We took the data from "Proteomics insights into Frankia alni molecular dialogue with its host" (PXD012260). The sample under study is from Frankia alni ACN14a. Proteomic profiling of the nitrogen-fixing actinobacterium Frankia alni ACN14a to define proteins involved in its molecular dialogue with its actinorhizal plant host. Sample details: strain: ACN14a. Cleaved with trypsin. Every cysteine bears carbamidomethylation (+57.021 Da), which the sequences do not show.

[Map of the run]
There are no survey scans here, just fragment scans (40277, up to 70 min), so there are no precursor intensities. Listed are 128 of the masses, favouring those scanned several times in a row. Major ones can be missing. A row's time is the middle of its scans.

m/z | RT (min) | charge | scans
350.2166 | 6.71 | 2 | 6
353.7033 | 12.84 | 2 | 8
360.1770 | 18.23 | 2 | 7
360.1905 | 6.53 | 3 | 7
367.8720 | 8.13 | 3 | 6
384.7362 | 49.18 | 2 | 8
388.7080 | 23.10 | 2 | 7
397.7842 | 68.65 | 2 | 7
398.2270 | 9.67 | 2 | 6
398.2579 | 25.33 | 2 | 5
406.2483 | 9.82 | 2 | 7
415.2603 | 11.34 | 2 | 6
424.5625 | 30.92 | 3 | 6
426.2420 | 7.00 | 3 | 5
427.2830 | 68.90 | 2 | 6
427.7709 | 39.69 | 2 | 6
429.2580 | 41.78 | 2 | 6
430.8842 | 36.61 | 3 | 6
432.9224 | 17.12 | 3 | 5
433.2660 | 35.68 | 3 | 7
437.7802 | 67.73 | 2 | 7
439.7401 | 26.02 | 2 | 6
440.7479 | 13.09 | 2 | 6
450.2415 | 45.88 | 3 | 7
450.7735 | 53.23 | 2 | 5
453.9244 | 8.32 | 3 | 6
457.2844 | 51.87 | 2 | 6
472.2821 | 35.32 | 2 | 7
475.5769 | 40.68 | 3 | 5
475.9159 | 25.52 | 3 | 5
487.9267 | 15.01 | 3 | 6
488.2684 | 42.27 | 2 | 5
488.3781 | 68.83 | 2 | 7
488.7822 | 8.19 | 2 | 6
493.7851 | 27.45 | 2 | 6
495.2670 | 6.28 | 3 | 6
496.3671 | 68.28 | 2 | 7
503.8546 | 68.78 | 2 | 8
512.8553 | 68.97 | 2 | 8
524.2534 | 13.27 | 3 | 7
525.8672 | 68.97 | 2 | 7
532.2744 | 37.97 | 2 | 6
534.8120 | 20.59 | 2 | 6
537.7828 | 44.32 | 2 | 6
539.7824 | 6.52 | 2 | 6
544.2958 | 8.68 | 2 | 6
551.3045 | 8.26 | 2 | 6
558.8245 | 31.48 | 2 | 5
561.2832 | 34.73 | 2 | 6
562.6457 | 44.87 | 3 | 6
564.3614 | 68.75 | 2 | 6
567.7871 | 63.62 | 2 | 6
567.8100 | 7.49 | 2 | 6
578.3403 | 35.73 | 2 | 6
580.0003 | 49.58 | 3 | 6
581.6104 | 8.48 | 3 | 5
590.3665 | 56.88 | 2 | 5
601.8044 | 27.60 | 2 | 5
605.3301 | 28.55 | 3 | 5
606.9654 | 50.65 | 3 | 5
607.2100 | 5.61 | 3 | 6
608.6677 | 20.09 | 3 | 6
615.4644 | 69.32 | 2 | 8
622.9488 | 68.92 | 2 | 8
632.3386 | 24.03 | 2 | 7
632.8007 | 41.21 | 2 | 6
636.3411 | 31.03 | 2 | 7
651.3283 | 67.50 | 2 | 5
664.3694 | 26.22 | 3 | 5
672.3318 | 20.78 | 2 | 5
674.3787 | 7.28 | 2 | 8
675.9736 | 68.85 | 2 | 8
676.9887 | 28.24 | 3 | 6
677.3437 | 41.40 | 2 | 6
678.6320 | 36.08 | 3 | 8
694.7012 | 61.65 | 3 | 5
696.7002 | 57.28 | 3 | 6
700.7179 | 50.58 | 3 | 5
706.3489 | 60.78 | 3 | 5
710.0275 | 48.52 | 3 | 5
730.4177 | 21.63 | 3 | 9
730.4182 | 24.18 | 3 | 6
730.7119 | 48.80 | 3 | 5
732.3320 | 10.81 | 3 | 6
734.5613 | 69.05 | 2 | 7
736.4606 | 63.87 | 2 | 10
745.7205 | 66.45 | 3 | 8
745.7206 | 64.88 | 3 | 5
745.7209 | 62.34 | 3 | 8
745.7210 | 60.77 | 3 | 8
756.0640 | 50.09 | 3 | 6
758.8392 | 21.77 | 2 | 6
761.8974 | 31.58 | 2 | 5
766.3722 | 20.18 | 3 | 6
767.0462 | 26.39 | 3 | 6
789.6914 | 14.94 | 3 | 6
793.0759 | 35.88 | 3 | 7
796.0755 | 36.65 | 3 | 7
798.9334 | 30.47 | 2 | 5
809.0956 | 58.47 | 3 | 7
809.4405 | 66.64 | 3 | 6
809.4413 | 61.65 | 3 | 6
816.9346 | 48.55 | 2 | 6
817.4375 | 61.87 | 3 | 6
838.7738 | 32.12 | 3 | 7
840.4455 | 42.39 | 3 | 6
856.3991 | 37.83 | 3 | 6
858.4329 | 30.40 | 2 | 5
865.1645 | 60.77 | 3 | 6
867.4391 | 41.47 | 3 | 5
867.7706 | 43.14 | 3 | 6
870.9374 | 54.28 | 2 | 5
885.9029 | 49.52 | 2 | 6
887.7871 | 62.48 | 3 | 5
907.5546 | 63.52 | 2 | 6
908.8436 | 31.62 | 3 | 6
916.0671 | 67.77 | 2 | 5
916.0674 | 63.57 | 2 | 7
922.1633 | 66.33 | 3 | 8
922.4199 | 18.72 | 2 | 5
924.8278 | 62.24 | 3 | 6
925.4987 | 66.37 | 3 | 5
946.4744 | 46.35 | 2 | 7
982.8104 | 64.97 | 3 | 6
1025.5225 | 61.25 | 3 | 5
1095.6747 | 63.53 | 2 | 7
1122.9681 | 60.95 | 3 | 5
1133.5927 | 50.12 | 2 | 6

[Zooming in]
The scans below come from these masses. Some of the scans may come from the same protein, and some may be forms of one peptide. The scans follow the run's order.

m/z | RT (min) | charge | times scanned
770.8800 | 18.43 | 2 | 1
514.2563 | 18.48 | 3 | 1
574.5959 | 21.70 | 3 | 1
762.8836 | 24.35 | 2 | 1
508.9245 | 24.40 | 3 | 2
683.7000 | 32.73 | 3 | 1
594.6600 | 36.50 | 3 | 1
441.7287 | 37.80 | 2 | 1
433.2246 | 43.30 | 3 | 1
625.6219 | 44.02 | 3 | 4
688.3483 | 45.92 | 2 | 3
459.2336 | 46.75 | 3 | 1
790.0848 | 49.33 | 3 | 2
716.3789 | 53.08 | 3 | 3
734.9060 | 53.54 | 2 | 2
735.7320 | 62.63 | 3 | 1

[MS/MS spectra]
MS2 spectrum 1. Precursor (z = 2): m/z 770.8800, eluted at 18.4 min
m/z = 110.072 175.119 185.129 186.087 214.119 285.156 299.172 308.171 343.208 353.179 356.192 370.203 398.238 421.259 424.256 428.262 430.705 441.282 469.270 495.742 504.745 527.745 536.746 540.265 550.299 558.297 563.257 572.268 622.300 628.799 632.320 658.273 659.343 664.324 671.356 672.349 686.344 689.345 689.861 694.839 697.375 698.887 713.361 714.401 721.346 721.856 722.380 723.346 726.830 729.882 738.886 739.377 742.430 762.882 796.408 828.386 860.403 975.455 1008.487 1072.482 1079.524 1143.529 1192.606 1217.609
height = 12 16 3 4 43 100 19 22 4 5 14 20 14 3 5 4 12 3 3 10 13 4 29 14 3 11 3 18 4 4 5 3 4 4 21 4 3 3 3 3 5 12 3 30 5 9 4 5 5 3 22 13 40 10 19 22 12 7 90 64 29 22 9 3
Peptide: VNALAPDHTATAGM(+15.99)R 99%
Interpreted peaks: 175.119 -> y1, 622.300 -> y6, 723.346 -> y7, 860.403 -> y8, 430.705 -> y8²⁺, 1072.482 -> y10, 536.746 -> y10²⁺, 1143.529 -> y11, 572.268 -> y11²⁺, 628.799 -> y12²⁺, 664.324 -> y13²⁺, 721.346 -> y14²⁺, 214.119 -> b2, 285.156 -> b3, 398.238 -> b4, 469.270 -> b5, 558.297 -> y6-CH4SO, 659.343 -> y7-CH4SO, 796.408 -> y8-CH4SO, 1008.487 -> y10-CH4SO, 504.745 -> y10-CH4SO²⁺, 527.745 -> y10-H2O²⁺, 1079.524 -> y11-CH4SO, 540.265 -> y11-CH4SO²⁺, 563.257 -> y11-H2O²⁺, 1192.606 -> y12-CH4SO, 689.345 -> y14-CH4SO²⁺, 441.282 -> a5, 738.886 -> p-CH4SO²⁺, 185.129 -> internal AL, 186.087 -> internal NA, 299.172 -> internal NAL, 110.072 -> immonium H
Likely co-fragmented peptide: VAHIEYDPNRTAR (2+, m/z 771.39): 308.171 -> b3, 421.259 -> b4, 550.299 -> b5, 713.361 -> b6, 714.401 -> y6, 828.386 -> b7

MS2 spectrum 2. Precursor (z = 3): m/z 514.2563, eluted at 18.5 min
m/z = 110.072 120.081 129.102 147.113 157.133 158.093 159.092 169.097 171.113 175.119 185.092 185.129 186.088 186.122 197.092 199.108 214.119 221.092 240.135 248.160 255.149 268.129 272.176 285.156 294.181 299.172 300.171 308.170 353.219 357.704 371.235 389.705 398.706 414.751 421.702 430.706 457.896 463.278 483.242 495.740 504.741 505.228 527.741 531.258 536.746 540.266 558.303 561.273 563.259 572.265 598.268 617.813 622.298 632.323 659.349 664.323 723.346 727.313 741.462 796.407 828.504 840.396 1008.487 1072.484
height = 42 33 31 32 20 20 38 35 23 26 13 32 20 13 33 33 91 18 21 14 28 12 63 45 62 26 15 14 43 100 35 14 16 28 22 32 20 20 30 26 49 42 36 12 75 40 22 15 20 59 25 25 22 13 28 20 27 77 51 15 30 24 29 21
Same neutral mass as scan 1, at another charge and at about the same time. The peaks in common include that scan's y1, y6, y7, y8²⁺, y10, y10²⁺, y11²⁺ and y13²⁺.
Peptide: VNALAPDHTATAGM(+15.99)R 99%
Interpreted peaks: 175.119 -> y1, 622.298 -> y6, 723.346 -> y7, 430.706 -> y8²⁺, 1072.484 -> y10, 536.746 -> y10²⁺, 572.265 -> y11²⁺, 664.323 -> y13²⁺, 214.119 -> b2, 285.156 -> b3, 158.093 -> y1-NH3, 558.303 -> y6-CH4SO, 659.349 -> y7-CH4SO, 796.407 -> y8-CH4SO, 398.706 -> y8-CH4SO²⁺, 421.702 -> y8-H2O²⁺, 1008.487 -> y10-CH4SO, 527.741 -> y10-H2O²⁺, 540.266 -> y11-CH4SO²⁺, 563.259 -> y11-H2O²⁺, 632.323 -> y13-CH4SO²⁺, 197.092 -> b2-NH3, 268.129 -> b3-NH3, 186.122 -> a2, 299.172 -> internal NAL, 353.219 -> internal ALAP, 110.072 -> immonium H

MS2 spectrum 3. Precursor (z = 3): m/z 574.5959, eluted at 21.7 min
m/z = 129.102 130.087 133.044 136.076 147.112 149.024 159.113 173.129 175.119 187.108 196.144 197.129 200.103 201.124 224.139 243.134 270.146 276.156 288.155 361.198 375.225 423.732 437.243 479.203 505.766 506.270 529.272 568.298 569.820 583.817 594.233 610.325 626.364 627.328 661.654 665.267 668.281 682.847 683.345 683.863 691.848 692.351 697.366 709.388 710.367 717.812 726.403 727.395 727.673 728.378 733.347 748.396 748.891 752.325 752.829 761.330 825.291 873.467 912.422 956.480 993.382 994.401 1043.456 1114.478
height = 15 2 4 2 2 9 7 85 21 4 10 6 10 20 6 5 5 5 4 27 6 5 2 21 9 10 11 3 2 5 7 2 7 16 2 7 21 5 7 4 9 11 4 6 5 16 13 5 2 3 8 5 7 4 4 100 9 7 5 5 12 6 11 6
Peptide: SLSVARDPACADCGSR 99%
Interpreted peaks: 175.119 -> y1, 479.203 -> y4, 594.233 -> y5, 665.267 -> y6, 825.291 -> y7, 993.382 -> y9, 668.281 -> y12²⁺, 717.812 -> y13²⁺, 761.330 -> y14²⁺, 201.124 -> b2, 288.155 -> b3, 752.325 -> y14-H2O²⁺, 270.146 -> b3-H2O, 173.129 -> a2, 159.113 -> internal SV-CO, 187.108 -> internal SV, 133.044 -> immonium C(cam), 752.829 -> y14-H2O²⁺+i

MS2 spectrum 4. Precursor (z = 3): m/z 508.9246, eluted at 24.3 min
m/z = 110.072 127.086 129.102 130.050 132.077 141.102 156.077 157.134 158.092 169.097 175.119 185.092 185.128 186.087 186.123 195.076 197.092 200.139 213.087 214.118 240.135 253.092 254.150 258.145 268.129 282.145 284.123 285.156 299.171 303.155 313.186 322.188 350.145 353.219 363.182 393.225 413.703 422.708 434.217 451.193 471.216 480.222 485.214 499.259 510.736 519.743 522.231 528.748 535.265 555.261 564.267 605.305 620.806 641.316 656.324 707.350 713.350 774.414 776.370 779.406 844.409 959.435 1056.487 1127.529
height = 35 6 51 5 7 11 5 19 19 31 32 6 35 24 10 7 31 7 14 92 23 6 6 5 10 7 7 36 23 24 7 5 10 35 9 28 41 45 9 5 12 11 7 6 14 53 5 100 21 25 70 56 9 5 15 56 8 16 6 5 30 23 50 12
Against scan 1, this peptide measures about 15.99 Da lighter. The peaks in common include scan 1's b2, b3 and y1. Shifted by that mass, divided by the ion's charge: scan 1's y7 to 707.350, y8 to 844.409, y8²⁺ to 422.708, y10 to 1056.487, y10²⁺ to 528.748.
Peptide: VNALAPDHTATAGMR 99%
Interpreted peaks: 175.119 -> y1, 363.182 -> y3, 434.217 -> y4, 535.265 -> y5, 707.350 -> y7, 844.409 -> y8, 422.708 -> y8²⁺, 959.435 -> y9, 480.222 -> y9²⁺, 1056.487 -> y10, 528.748 -> y10²⁺, 1127.529 -> y11, 564.267 -> y11²⁺, 620.806 -> y12²⁺, 656.324 -> y13²⁺, 713.350 -> y14²⁺, 214.118 -> b2, 285.156 -> b3, 158.092 -> y1-NH3, 413.703 -> y8-H2O²⁺, 471.216 -> y9-H2O²⁺, 519.743 -> y10-H2O²⁺, 555.261 -> y11-H2O²⁺, 197.092 -> b2-NH3, 268.129 -> b3-NH3, 186.123 -> a2, 141.102 -> internal AP-CO, 157.134 -> internal AL-CO, 169.097 -> internal AP, 185.092 -> internal PD-CO, 185.128 -> internal AL, 186.087 -> internal NA, 213.087 -> internal PD, 253.092 -> internal DH, 284.123 -> internal APD, 299.171 -> internal NAL, 350.145 -> internal PDH, 353.219 -> internal ALAP, 451.193 -> internal PDHT, 522.231 -> internal PDHTA, 110.072 -> immonium H

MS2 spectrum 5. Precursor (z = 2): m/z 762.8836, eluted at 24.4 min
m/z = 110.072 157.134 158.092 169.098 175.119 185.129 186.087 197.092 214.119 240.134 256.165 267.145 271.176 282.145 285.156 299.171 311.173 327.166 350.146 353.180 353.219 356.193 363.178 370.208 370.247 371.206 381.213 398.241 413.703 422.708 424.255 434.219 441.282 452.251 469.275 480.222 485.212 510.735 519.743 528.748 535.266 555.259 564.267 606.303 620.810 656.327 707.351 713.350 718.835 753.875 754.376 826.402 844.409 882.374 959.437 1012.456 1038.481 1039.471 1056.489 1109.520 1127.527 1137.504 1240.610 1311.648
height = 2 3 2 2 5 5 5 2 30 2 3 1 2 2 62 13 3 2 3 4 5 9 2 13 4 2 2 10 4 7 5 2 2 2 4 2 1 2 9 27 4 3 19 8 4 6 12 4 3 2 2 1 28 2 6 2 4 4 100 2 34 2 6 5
The same neutral mass as scan 4, in a different charge state and at about the same time. Recurring here: that scan's y9²⁺, y10, y10²⁺, y11, y11²⁺, y12²⁺, y13²⁺ and y14²⁺.
Peptide: VNALAPDHTATAGMR 99%
Interpreted peaks: 175.119 -> y1, 363.178 -> y3, 434.219 -> y4, 535.266 -> y5, 606.303 -> y6, 707.351 -> y7, 844.409 -> y8, 422.708 -> y8²⁺, 959.437 -> y9, 480.222 -> y9²⁺, 1056.489 -> y10, 528.748 -> y10²⁺, 1127.527 -> y11, 564.267 -> y11²⁺, 1240.610 -> y12, 620.810 -> y12²⁺, 1311.648 -> y13, 656.327 -> y13²⁺, 713.350 -> y14²⁺, 214.119 -> b2, 285.156 -> b3, 398.241 -> b4, 469.275 -> b5, 158.092 -> y1-NH3, 826.402 -> y8-H2O, 413.703 -> y8-H2O²⁺, 1038.481 -> y10-H2O, 1039.471 -> y10-NH3, 519.743 -> y10-H2O²⁺, 1109.520 -> y11-H2O, 555.259 -> y11-H2O²⁺, 197.092 -> b2-NH3, 267.145 -> b3-H2O, 381.213 -> b4-NH3, 452.251 -> b5-NH3, 370.247 -> a4, 441.282 -> a5, 753.875 -> p-H2O²⁺, 754.376 -> p-NH3²⁺, 157.134 -> internal AL-CO, 169.098 -> internal AP, 185.129 -> internal AL, 186.087 -> internal NA, 256.165 -> internal ALA, 299.171 -> internal NAL, 350.146 -> internal PDH, 353.219 -> internal ALAP, 370.208 -> internal NALA, 110.072 -> immonium H

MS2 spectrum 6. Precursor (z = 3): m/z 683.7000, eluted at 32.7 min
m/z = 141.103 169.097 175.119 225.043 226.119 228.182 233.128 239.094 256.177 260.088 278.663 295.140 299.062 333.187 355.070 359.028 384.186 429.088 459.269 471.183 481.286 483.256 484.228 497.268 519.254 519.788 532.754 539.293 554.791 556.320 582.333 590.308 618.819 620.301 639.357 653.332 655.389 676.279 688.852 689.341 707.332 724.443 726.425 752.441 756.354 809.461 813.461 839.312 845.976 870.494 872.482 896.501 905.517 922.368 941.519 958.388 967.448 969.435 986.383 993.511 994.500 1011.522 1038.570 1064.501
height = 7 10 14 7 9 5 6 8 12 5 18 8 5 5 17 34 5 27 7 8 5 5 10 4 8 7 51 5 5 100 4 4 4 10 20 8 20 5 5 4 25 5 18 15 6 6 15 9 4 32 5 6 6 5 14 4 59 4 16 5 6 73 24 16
Peptide: RVPGATGIGSDPAGSAVPGAGVR 99%
Interpreted peaks: 175.119 -> y1, 459.269 -> y5, 556.320 -> y6, 278.663 -> y6²⁺, 655.389 -> y7, 726.425 -> y8, 813.461 -> y9, 941.519 -> y11, 1038.570 -> y12, 519.788 -> y12²⁺, 256.177 -> b2, 481.286 -> b5, 582.333 -> b6, 639.357 -> b7, 752.441 -> b8, 809.461 -> b9, 896.501 -> b10, 1011.522 -> b11, 554.791 -> b12²⁺, 590.308 -> b13²⁺, 618.819 -> b14²⁺, 539.293 -> y6-NH3, 993.511 -> b11-H2O, 994.500 -> b11-NH3, 653.332 -> b15-H2O²⁺, 688.852 -> b16-H2O²⁺, 689.341 -> b16-NH3²⁺, 228.182 -> a2, 724.443 -> a8, 141.103 -> internal PA-CO, 169.097 -> internal PA, 226.119 -> internal PGA, 260.088 -> internal GSD, 384.186 -> internal PGATG, 483.256 -> internal PAGSAV
Likely co-fragmented peptide: YM(+15.99)HNYNFPPYSTGETGR (3+, m/z 683.96): 333.187 -> y3, 519.254 -> y5, 620.301 -> y6, 707.332 -> y7, 839.312 -> b6, 967.448 -> y9, 986.383 -> b7, 1064.501 -> y10

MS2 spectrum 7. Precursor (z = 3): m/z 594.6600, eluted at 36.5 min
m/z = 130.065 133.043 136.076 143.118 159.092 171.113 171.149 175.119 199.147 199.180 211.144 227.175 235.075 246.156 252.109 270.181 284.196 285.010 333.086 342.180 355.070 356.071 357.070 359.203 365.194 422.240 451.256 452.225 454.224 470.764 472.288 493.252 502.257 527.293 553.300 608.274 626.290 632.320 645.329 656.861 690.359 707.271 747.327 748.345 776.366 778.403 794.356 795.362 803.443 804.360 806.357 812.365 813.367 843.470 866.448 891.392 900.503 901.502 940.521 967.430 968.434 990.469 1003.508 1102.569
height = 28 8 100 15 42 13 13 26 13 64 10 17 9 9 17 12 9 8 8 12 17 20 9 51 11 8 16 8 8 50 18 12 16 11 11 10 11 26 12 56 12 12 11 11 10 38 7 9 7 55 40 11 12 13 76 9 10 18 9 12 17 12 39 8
Peptide: LLGADPLVHPNQPASPR 99%
Interpreted peaks: 175.119 -> y1, 359.203 -> y3, 527.293 -> y5, 866.448 -> y8, 1003.508 -> y9, 502.257 -> y9²⁺, 1102.569 -> y10, 656.861 -> y12²⁺, 778.403 -> y15²⁺, 227.175 -> b2, 284.196 -> b3, 342.180 -> y3-NH3, 493.252 -> y9-H2O²⁺, 199.180 -> a2
Likely co-fragmented peptide: GGHLSSSWYGDCLPSR (3+, m/z 593.60): 252.109 -> b3, 365.194 -> b4, 452.225 -> b5, 472.288 -> y4, 626.290 -> b7, 632.320 -> y5, 812.365 -> b8, 967.430 -> y8

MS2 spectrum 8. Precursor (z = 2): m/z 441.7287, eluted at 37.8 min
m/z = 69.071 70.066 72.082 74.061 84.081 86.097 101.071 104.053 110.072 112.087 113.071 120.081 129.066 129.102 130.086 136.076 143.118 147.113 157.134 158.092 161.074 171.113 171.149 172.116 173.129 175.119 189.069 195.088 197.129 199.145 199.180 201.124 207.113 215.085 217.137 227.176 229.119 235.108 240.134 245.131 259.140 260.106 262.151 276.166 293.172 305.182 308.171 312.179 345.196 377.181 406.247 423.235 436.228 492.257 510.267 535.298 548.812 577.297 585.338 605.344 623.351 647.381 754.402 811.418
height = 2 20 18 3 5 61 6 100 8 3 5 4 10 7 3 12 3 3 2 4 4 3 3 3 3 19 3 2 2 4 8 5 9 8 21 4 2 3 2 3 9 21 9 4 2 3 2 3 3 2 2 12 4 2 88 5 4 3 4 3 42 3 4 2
Peptide: AGMISFTR 99%
Interpreted peaks: 175.119 -> y1, 276.166 -> y2, 423.235 -> y3, 510.267 -> y4, 623.351 -> y5, 312.179 -> y5²⁺, 811.418 -> y7, 129.066 -> b2, 260.106 -> b3, 158.092 -> y1-NH3, 259.140 -> y2-NH3, 492.257 -> y4-H2O, 605.344 -> y5-H2O, 101.071 -> a2, 161.074 -> internal GM-CO, 173.129 -> internal IS-CO, 189.069 -> internal GM, 201.124 -> internal IS, 207.113 -> internal SF-CO, 217.137 -> internal MI-CO, 235.108 -> internal SF, 245.131 -> internal MI, 74.061 -> immonium T, 86.097 -> immonium L/I, 104.053 -> immonium M, 112.087 -> immonium R-NH3, 120.081 -> immonium F

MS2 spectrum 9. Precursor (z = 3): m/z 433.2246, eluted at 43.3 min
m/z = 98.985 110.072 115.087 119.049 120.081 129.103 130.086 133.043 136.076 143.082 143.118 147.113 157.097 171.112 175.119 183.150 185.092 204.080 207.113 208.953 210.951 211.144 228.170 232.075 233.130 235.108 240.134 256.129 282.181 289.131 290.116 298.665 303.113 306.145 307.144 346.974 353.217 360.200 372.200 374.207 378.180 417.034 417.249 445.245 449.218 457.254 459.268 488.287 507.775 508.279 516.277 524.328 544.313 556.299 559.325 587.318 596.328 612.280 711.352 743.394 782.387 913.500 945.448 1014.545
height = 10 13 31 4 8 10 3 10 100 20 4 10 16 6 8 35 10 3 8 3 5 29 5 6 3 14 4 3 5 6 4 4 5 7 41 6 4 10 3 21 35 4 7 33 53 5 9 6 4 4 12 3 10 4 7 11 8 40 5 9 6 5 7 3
Peptide: AAPLYAVYAACK 99%
Interpreted peaks: 147.113 -> y1, 307.144 -> y2, 378.180 -> y3, 449.218 -> y4, 612.280 -> y5, 711.352 -> y6, 782.387 -> y7, 945.448 -> y8, 143.082 -> b2, 240.134 -> b3, 353.217 -> b4, 516.277 -> b5, 587.318 -> b6, 129.103 -> y1-H2O, 130.086 -> y1-NH3, 289.131 -> y2-H2O, 290.116 -> y2-NH3, 115.087 -> a2, 488.287 -> a5, 559.325 -> a6, 143.118 -> internal AV-CO, 171.112 -> internal AV, 183.150 -> internal PL-CO, 204.080 -> internal AC-CO, 207.113 -> internal YA-CO, 211.144 -> internal PL, 232.075 -> internal AC, 235.108 -> internal YA, 282.181 -> internal APL, 303.113 -> internal AAC, 306.145 -> internal YAA, 374.207 -> internal PLY, 445.245 -> internal APLY, 544.313 -> internal PLYAV, 133.043 -> immonium C(cam), 136.076 -> immonium Y

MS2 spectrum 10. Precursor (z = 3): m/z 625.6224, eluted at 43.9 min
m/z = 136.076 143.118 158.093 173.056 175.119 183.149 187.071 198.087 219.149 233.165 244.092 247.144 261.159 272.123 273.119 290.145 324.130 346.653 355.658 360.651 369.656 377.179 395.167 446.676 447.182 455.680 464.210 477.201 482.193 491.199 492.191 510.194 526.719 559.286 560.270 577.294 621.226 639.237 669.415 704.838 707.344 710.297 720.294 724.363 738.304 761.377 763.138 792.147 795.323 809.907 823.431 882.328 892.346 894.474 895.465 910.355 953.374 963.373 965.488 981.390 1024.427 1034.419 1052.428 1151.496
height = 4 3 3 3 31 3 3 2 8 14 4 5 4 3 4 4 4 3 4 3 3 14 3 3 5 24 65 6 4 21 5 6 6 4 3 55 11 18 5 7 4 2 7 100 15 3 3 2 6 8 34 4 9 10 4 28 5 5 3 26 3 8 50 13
Peptide: EGHADEVGDAAVFLSSDR 99%
Interpreted peaks: 175.119 -> y1, 290.145 -> y2, 377.179 -> y3, 464.210 -> y4, 577.294 -> y5, 724.363 -> y6, 823.431 -> y7, 894.474 -> y8, 187.071 -> b2, 324.130 -> b3, 395.167 -> b4, 198.087 -> b4²⁺, 510.194 -> b5, 639.237 -> b6, 738.304 -> b7, 369.656 -> b7²⁺, 795.323 -> b8, 910.355 -> b9, 455.680 -> b9²⁺, 981.390 -> b10, 491.199 -> b10²⁺, 1052.428 -> b11, 526.719 -> b11²⁺, 1151.496 -> b12, 158.093 -> y1-NH3, 273.119 -> y2-NH3, 447.182 -> y4-NH3, 559.286 -> y5-H2O, 560.270 -> y5-NH3, 621.226 -> b6-H2O, 720.294 -> b7-H2O, 360.651 -> b7-H2O²⁺, 892.346 -> b9-H2O, 446.676 -> b9-H2O²⁺, 963.373 -> b10-H2O, 482.193 -> b10-H2O²⁺, 1034.419 -> b11-H2O, 1024.427 -> a11, 173.056 -> internal GD, 219.149 -> internal VF-CO, 233.165 -> internal FL-CO, 244.092 -> internal GDA, 247.144 -> internal VF, 261.159 -> internal FL, 272.123 -> internal VGD

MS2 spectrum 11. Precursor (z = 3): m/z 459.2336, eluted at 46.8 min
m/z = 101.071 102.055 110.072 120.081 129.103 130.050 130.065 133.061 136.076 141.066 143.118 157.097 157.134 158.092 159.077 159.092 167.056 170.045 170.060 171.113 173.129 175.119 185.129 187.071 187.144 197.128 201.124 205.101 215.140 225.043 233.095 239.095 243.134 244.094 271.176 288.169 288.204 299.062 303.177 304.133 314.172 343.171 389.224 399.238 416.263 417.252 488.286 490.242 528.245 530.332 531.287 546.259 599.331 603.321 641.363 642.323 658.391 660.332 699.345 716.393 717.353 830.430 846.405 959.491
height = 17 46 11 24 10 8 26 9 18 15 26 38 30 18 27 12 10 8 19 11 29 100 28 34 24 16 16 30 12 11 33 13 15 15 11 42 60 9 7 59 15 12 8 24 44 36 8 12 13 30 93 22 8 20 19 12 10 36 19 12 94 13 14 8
Peptide: TMALELGEDQIR 99%
Interpreted peaks: 175.119 -> y1, 288.204 -> y2, 416.263 -> y3, 531.287 -> y4, 660.332 -> y5, 717.353 -> y6, 830.430 -> y7, 233.095 -> b2, 304.133 -> b3, 546.259 -> b5, 158.092 -> y1-NH3, 271.176 -> y2-NH3, 399.238 -> y3-NH3, 642.323 -> y5-H2O, 699.345 -> y6-H2O, 528.245 -> b5-H2O, 205.101 -> a2, 143.118 -> internal LG-CO, 157.134 -> internal AL-CO, 171.113 -> internal LG, 185.129 -> internal AL, 215.140 -> internal LE-CO, 243.134 -> internal LE, 244.094 -> internal DQ, 314.172 -> internal ALE, 101.071 -> immonium Q, 102.055 -> immonium E
Likely co-fragmented peptide: ADRFLDQLELR (3+, m/z 459.25): 187.071 -> b2, 343.171 -> b3, 490.242 -> b4, 530.332 -> y4, 603.321 -> b5, 658.391 -> y5, 846.405 -> b7, 959.491 -> b8

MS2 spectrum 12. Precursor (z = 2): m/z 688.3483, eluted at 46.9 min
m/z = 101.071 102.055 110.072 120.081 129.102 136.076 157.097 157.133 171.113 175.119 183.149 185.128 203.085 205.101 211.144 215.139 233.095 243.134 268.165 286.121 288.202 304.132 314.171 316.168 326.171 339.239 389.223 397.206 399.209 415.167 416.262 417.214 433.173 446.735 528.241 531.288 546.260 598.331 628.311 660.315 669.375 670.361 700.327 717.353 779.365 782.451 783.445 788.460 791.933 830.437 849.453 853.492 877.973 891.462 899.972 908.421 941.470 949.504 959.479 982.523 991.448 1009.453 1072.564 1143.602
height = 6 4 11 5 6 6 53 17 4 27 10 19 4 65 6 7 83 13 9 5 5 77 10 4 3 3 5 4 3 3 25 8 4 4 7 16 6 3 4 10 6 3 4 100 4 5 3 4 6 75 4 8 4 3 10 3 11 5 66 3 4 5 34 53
The same neutral mass as scan 11, at another charge and at about the same time. Shared peaks include scan 11's b3, b5, y1, y2, y3, y4, y6 and y7.
Peptide: TMALELGEDQIR 99%
Interpreted peaks: 175.119 -> y1, 288.202 -> y2, 416.262 -> y3, 531.288 -> y4, 717.353 -> y6, 830.437 -> y7, 959.479 -> y8, 1072.564 -> y9, 1143.602 -> y10, 233.095 -> b2, 304.132 -> b3, 417.214 -> b4, 546.260 -> b5, 700.327 -> y6-NH3, 941.470 -> y8-H2O, 286.121 -> b3-H2O, 399.209 -> b4-H2O, 205.101 -> a2, 389.223 -> a4, 157.133 -> internal AL-CO, 171.113 -> internal LG, 185.128 -> internal AL, 203.085 -> internal MA, 215.139 -> internal LE-CO, 243.134 -> internal LE, 314.171 -> internal ALE, 316.168 -> internal MAL, 101.071 -> immonium Q, 102.055 -> immonium E

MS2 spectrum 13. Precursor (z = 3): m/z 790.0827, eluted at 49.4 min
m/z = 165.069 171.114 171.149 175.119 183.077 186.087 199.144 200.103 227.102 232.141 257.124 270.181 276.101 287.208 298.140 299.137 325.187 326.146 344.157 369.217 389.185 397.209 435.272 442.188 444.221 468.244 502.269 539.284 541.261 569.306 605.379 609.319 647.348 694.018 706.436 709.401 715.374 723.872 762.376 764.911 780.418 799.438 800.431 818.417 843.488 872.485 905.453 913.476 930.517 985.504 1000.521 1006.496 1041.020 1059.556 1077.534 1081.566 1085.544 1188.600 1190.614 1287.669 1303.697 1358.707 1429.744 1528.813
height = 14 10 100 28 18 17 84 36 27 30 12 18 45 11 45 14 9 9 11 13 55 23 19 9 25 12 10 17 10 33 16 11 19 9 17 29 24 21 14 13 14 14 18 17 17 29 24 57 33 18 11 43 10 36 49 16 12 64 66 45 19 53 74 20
Peptide: unknown

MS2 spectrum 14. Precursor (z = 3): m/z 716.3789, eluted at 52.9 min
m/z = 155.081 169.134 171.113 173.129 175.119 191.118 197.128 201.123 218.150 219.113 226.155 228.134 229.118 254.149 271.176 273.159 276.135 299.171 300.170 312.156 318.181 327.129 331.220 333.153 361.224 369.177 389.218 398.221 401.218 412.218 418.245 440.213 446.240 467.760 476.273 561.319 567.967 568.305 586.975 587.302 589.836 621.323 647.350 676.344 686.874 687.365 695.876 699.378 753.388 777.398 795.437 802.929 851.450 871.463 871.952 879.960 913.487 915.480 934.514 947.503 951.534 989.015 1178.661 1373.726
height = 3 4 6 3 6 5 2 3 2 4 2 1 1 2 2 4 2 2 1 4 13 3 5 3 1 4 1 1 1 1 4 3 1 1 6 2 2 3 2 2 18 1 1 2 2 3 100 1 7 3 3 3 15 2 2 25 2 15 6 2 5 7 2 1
Peptide: GIFAGPVDPDNLPPLSPERR 99%
Interpreted peaks: 175.119 -> y1, 331.220 -> y2, 951.534 -> y8, 476.273 -> y8²⁺, 1178.661 -> y10, 589.836 -> y10²⁺, 647.350 -> y11²⁺, 695.876 -> y12²⁺, 753.388 -> y13²⁺, 802.929 -> y14²⁺, 851.450 -> y15²⁺, 879.960 -> y16²⁺, 915.480 -> y17²⁺, 989.015 -> y18²⁺, 171.113 -> b2, 318.181 -> b3, 389.218 -> b4, 446.240 -> b5, 934.514 -> y8-NH3, 467.760 -> y8-NH3²⁺, 1373.726 -> y12-NH3, 686.874 -> y12-H2O²⁺, 687.365 -> y12-NH3²⁺, 300.170 -> b3-H2O, 361.224 -> a4, 418.245 -> a5, 155.081 -> internal GP, 169.134 -> internal PV-CO, 173.129 -> internal LS-CO, 191.118 -> internal FA-CO, 197.128 -> internal PV, 201.123 -> internal LS, 219.113 -> internal FA, 228.134 -> internal NL, 254.149 -> internal GPV, 276.135 -> internal FAG, 312.156 -> internal PVD, 327.129 -> internal PDN, 369.177 -> internal GPVD, 440.213 -> internal PDNL, 621.323 -> internal PPLSPE

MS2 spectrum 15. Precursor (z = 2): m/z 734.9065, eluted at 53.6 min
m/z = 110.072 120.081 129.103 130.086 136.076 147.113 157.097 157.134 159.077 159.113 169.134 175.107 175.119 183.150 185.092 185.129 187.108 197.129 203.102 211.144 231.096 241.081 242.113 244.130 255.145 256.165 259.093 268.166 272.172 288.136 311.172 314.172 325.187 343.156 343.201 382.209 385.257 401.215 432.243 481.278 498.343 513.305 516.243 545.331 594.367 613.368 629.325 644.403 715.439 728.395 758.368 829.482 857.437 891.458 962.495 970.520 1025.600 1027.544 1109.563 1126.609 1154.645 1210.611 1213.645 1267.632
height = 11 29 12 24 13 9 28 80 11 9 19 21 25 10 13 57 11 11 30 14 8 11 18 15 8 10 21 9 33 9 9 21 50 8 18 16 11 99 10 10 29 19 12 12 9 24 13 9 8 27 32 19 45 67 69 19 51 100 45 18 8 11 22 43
Peptide: VGVSVGLVEIDPER 98%
Interpreted peaks: 175.119 -> y1, 401.215 -> y3, 516.243 -> y4, 629.325 -> y5, 758.368 -> y6, 857.437 -> y7, 970.520 -> y8, 1027.544 -> y9, 1126.609 -> y10, 1213.645 -> y11, 157.097 -> b2, 256.165 -> b3, 343.201 -> b4, 325.187 -> b4-H2O, 481.278 -> b6-H2O, 594.367 -> b7-H2O, 129.103 -> a2, 244.130 -> internal GVS
Likely co-fragmented peptide: TTGTFAYDDLLPR (2+, m/z 735.37): 203.102 -> b2, 272.172 -> y2, 385.257 -> y3, 498.343 -> y4, 613.368 -> y5, 728.395 -> y6, 891.458 -> y7, 962.495 -> y8, 1109.563 -> y9, 1210.611 -> y10, 1267.632 -> y11

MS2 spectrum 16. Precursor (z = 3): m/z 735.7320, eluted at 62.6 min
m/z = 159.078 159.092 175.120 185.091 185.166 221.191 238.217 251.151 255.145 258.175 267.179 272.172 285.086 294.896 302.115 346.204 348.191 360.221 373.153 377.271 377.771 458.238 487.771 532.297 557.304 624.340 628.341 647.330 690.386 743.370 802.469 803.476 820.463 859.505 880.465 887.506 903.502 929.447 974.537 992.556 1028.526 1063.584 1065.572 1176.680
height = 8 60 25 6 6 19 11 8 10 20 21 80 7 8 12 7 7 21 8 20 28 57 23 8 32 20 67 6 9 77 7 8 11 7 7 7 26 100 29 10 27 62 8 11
Peptide: no confident match

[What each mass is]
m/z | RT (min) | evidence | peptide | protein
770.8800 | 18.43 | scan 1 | VNALAPDHTATAGM(+15.99)R | Short-chain dehydrogenase (Q0RFU0)
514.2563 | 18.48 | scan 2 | VNALAPDHTATAGM(+15.99)R | Short-chain dehydrogenase (Q0RFU0)
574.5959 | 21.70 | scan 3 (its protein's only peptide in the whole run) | SLSVARDPACADCGSR | hesA2 (rests on one peptide)
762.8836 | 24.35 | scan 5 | VNALAPDHTATAGMR | Short-chain dehydrogenase (Q0RFU0)
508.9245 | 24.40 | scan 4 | VNALAPDHTATAGMR | Short-chain dehydrogenase (Q0RFU0)
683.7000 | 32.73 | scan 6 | RVPGATGIGSDPAGSAVPGAGVR | Monooxygenase (Q0REU5)
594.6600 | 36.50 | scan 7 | LLGADPLVHPNQPASPR | Monooxygenase (Q0REU5)
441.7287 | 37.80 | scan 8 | AGMISFTR | Short-chain dehydrogenase (Q0RFU0)
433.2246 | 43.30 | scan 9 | AAPLYAVYAACK | Short-chain dehydrogenase (Q0RFU0)
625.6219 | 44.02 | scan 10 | EGHADEVGDAAVFLSSDR | Short-chain dehydrogenase (Q0RFU0)
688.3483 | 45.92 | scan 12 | TMALELGEDQIR | Short-chain dehydrogenase (Q0RFU0)
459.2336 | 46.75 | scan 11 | TMALELGEDQIR | Short-chain dehydrogenase (Q0RFU0)
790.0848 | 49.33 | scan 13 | not assigned | -
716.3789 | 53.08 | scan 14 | GIFAGPVDPDNLPPLSPERR | Short-chain dehydrogenase (Q0RFU0)
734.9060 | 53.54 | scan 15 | VGVSVGLVEIDPER | Short-chain dehydrogenase (Q0RFU0)
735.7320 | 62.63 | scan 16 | not assigned | -

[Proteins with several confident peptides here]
- Scans 1, 2, 4, 5, 8, 9, 10, 11, 12, 14 and 15: 7 peptides of Short-chain dehydrogenase (FRAAL5011, Q0RFU0). These scans cover residues 39-52, 159-225 and 237-254 of its 293 residues.
- Scans 6 and 7: 2 peptides of Monooxygenase (FRAAL5377, Q0REU5). These scans cover residues 136-158 and 301-317 of its 320 residues.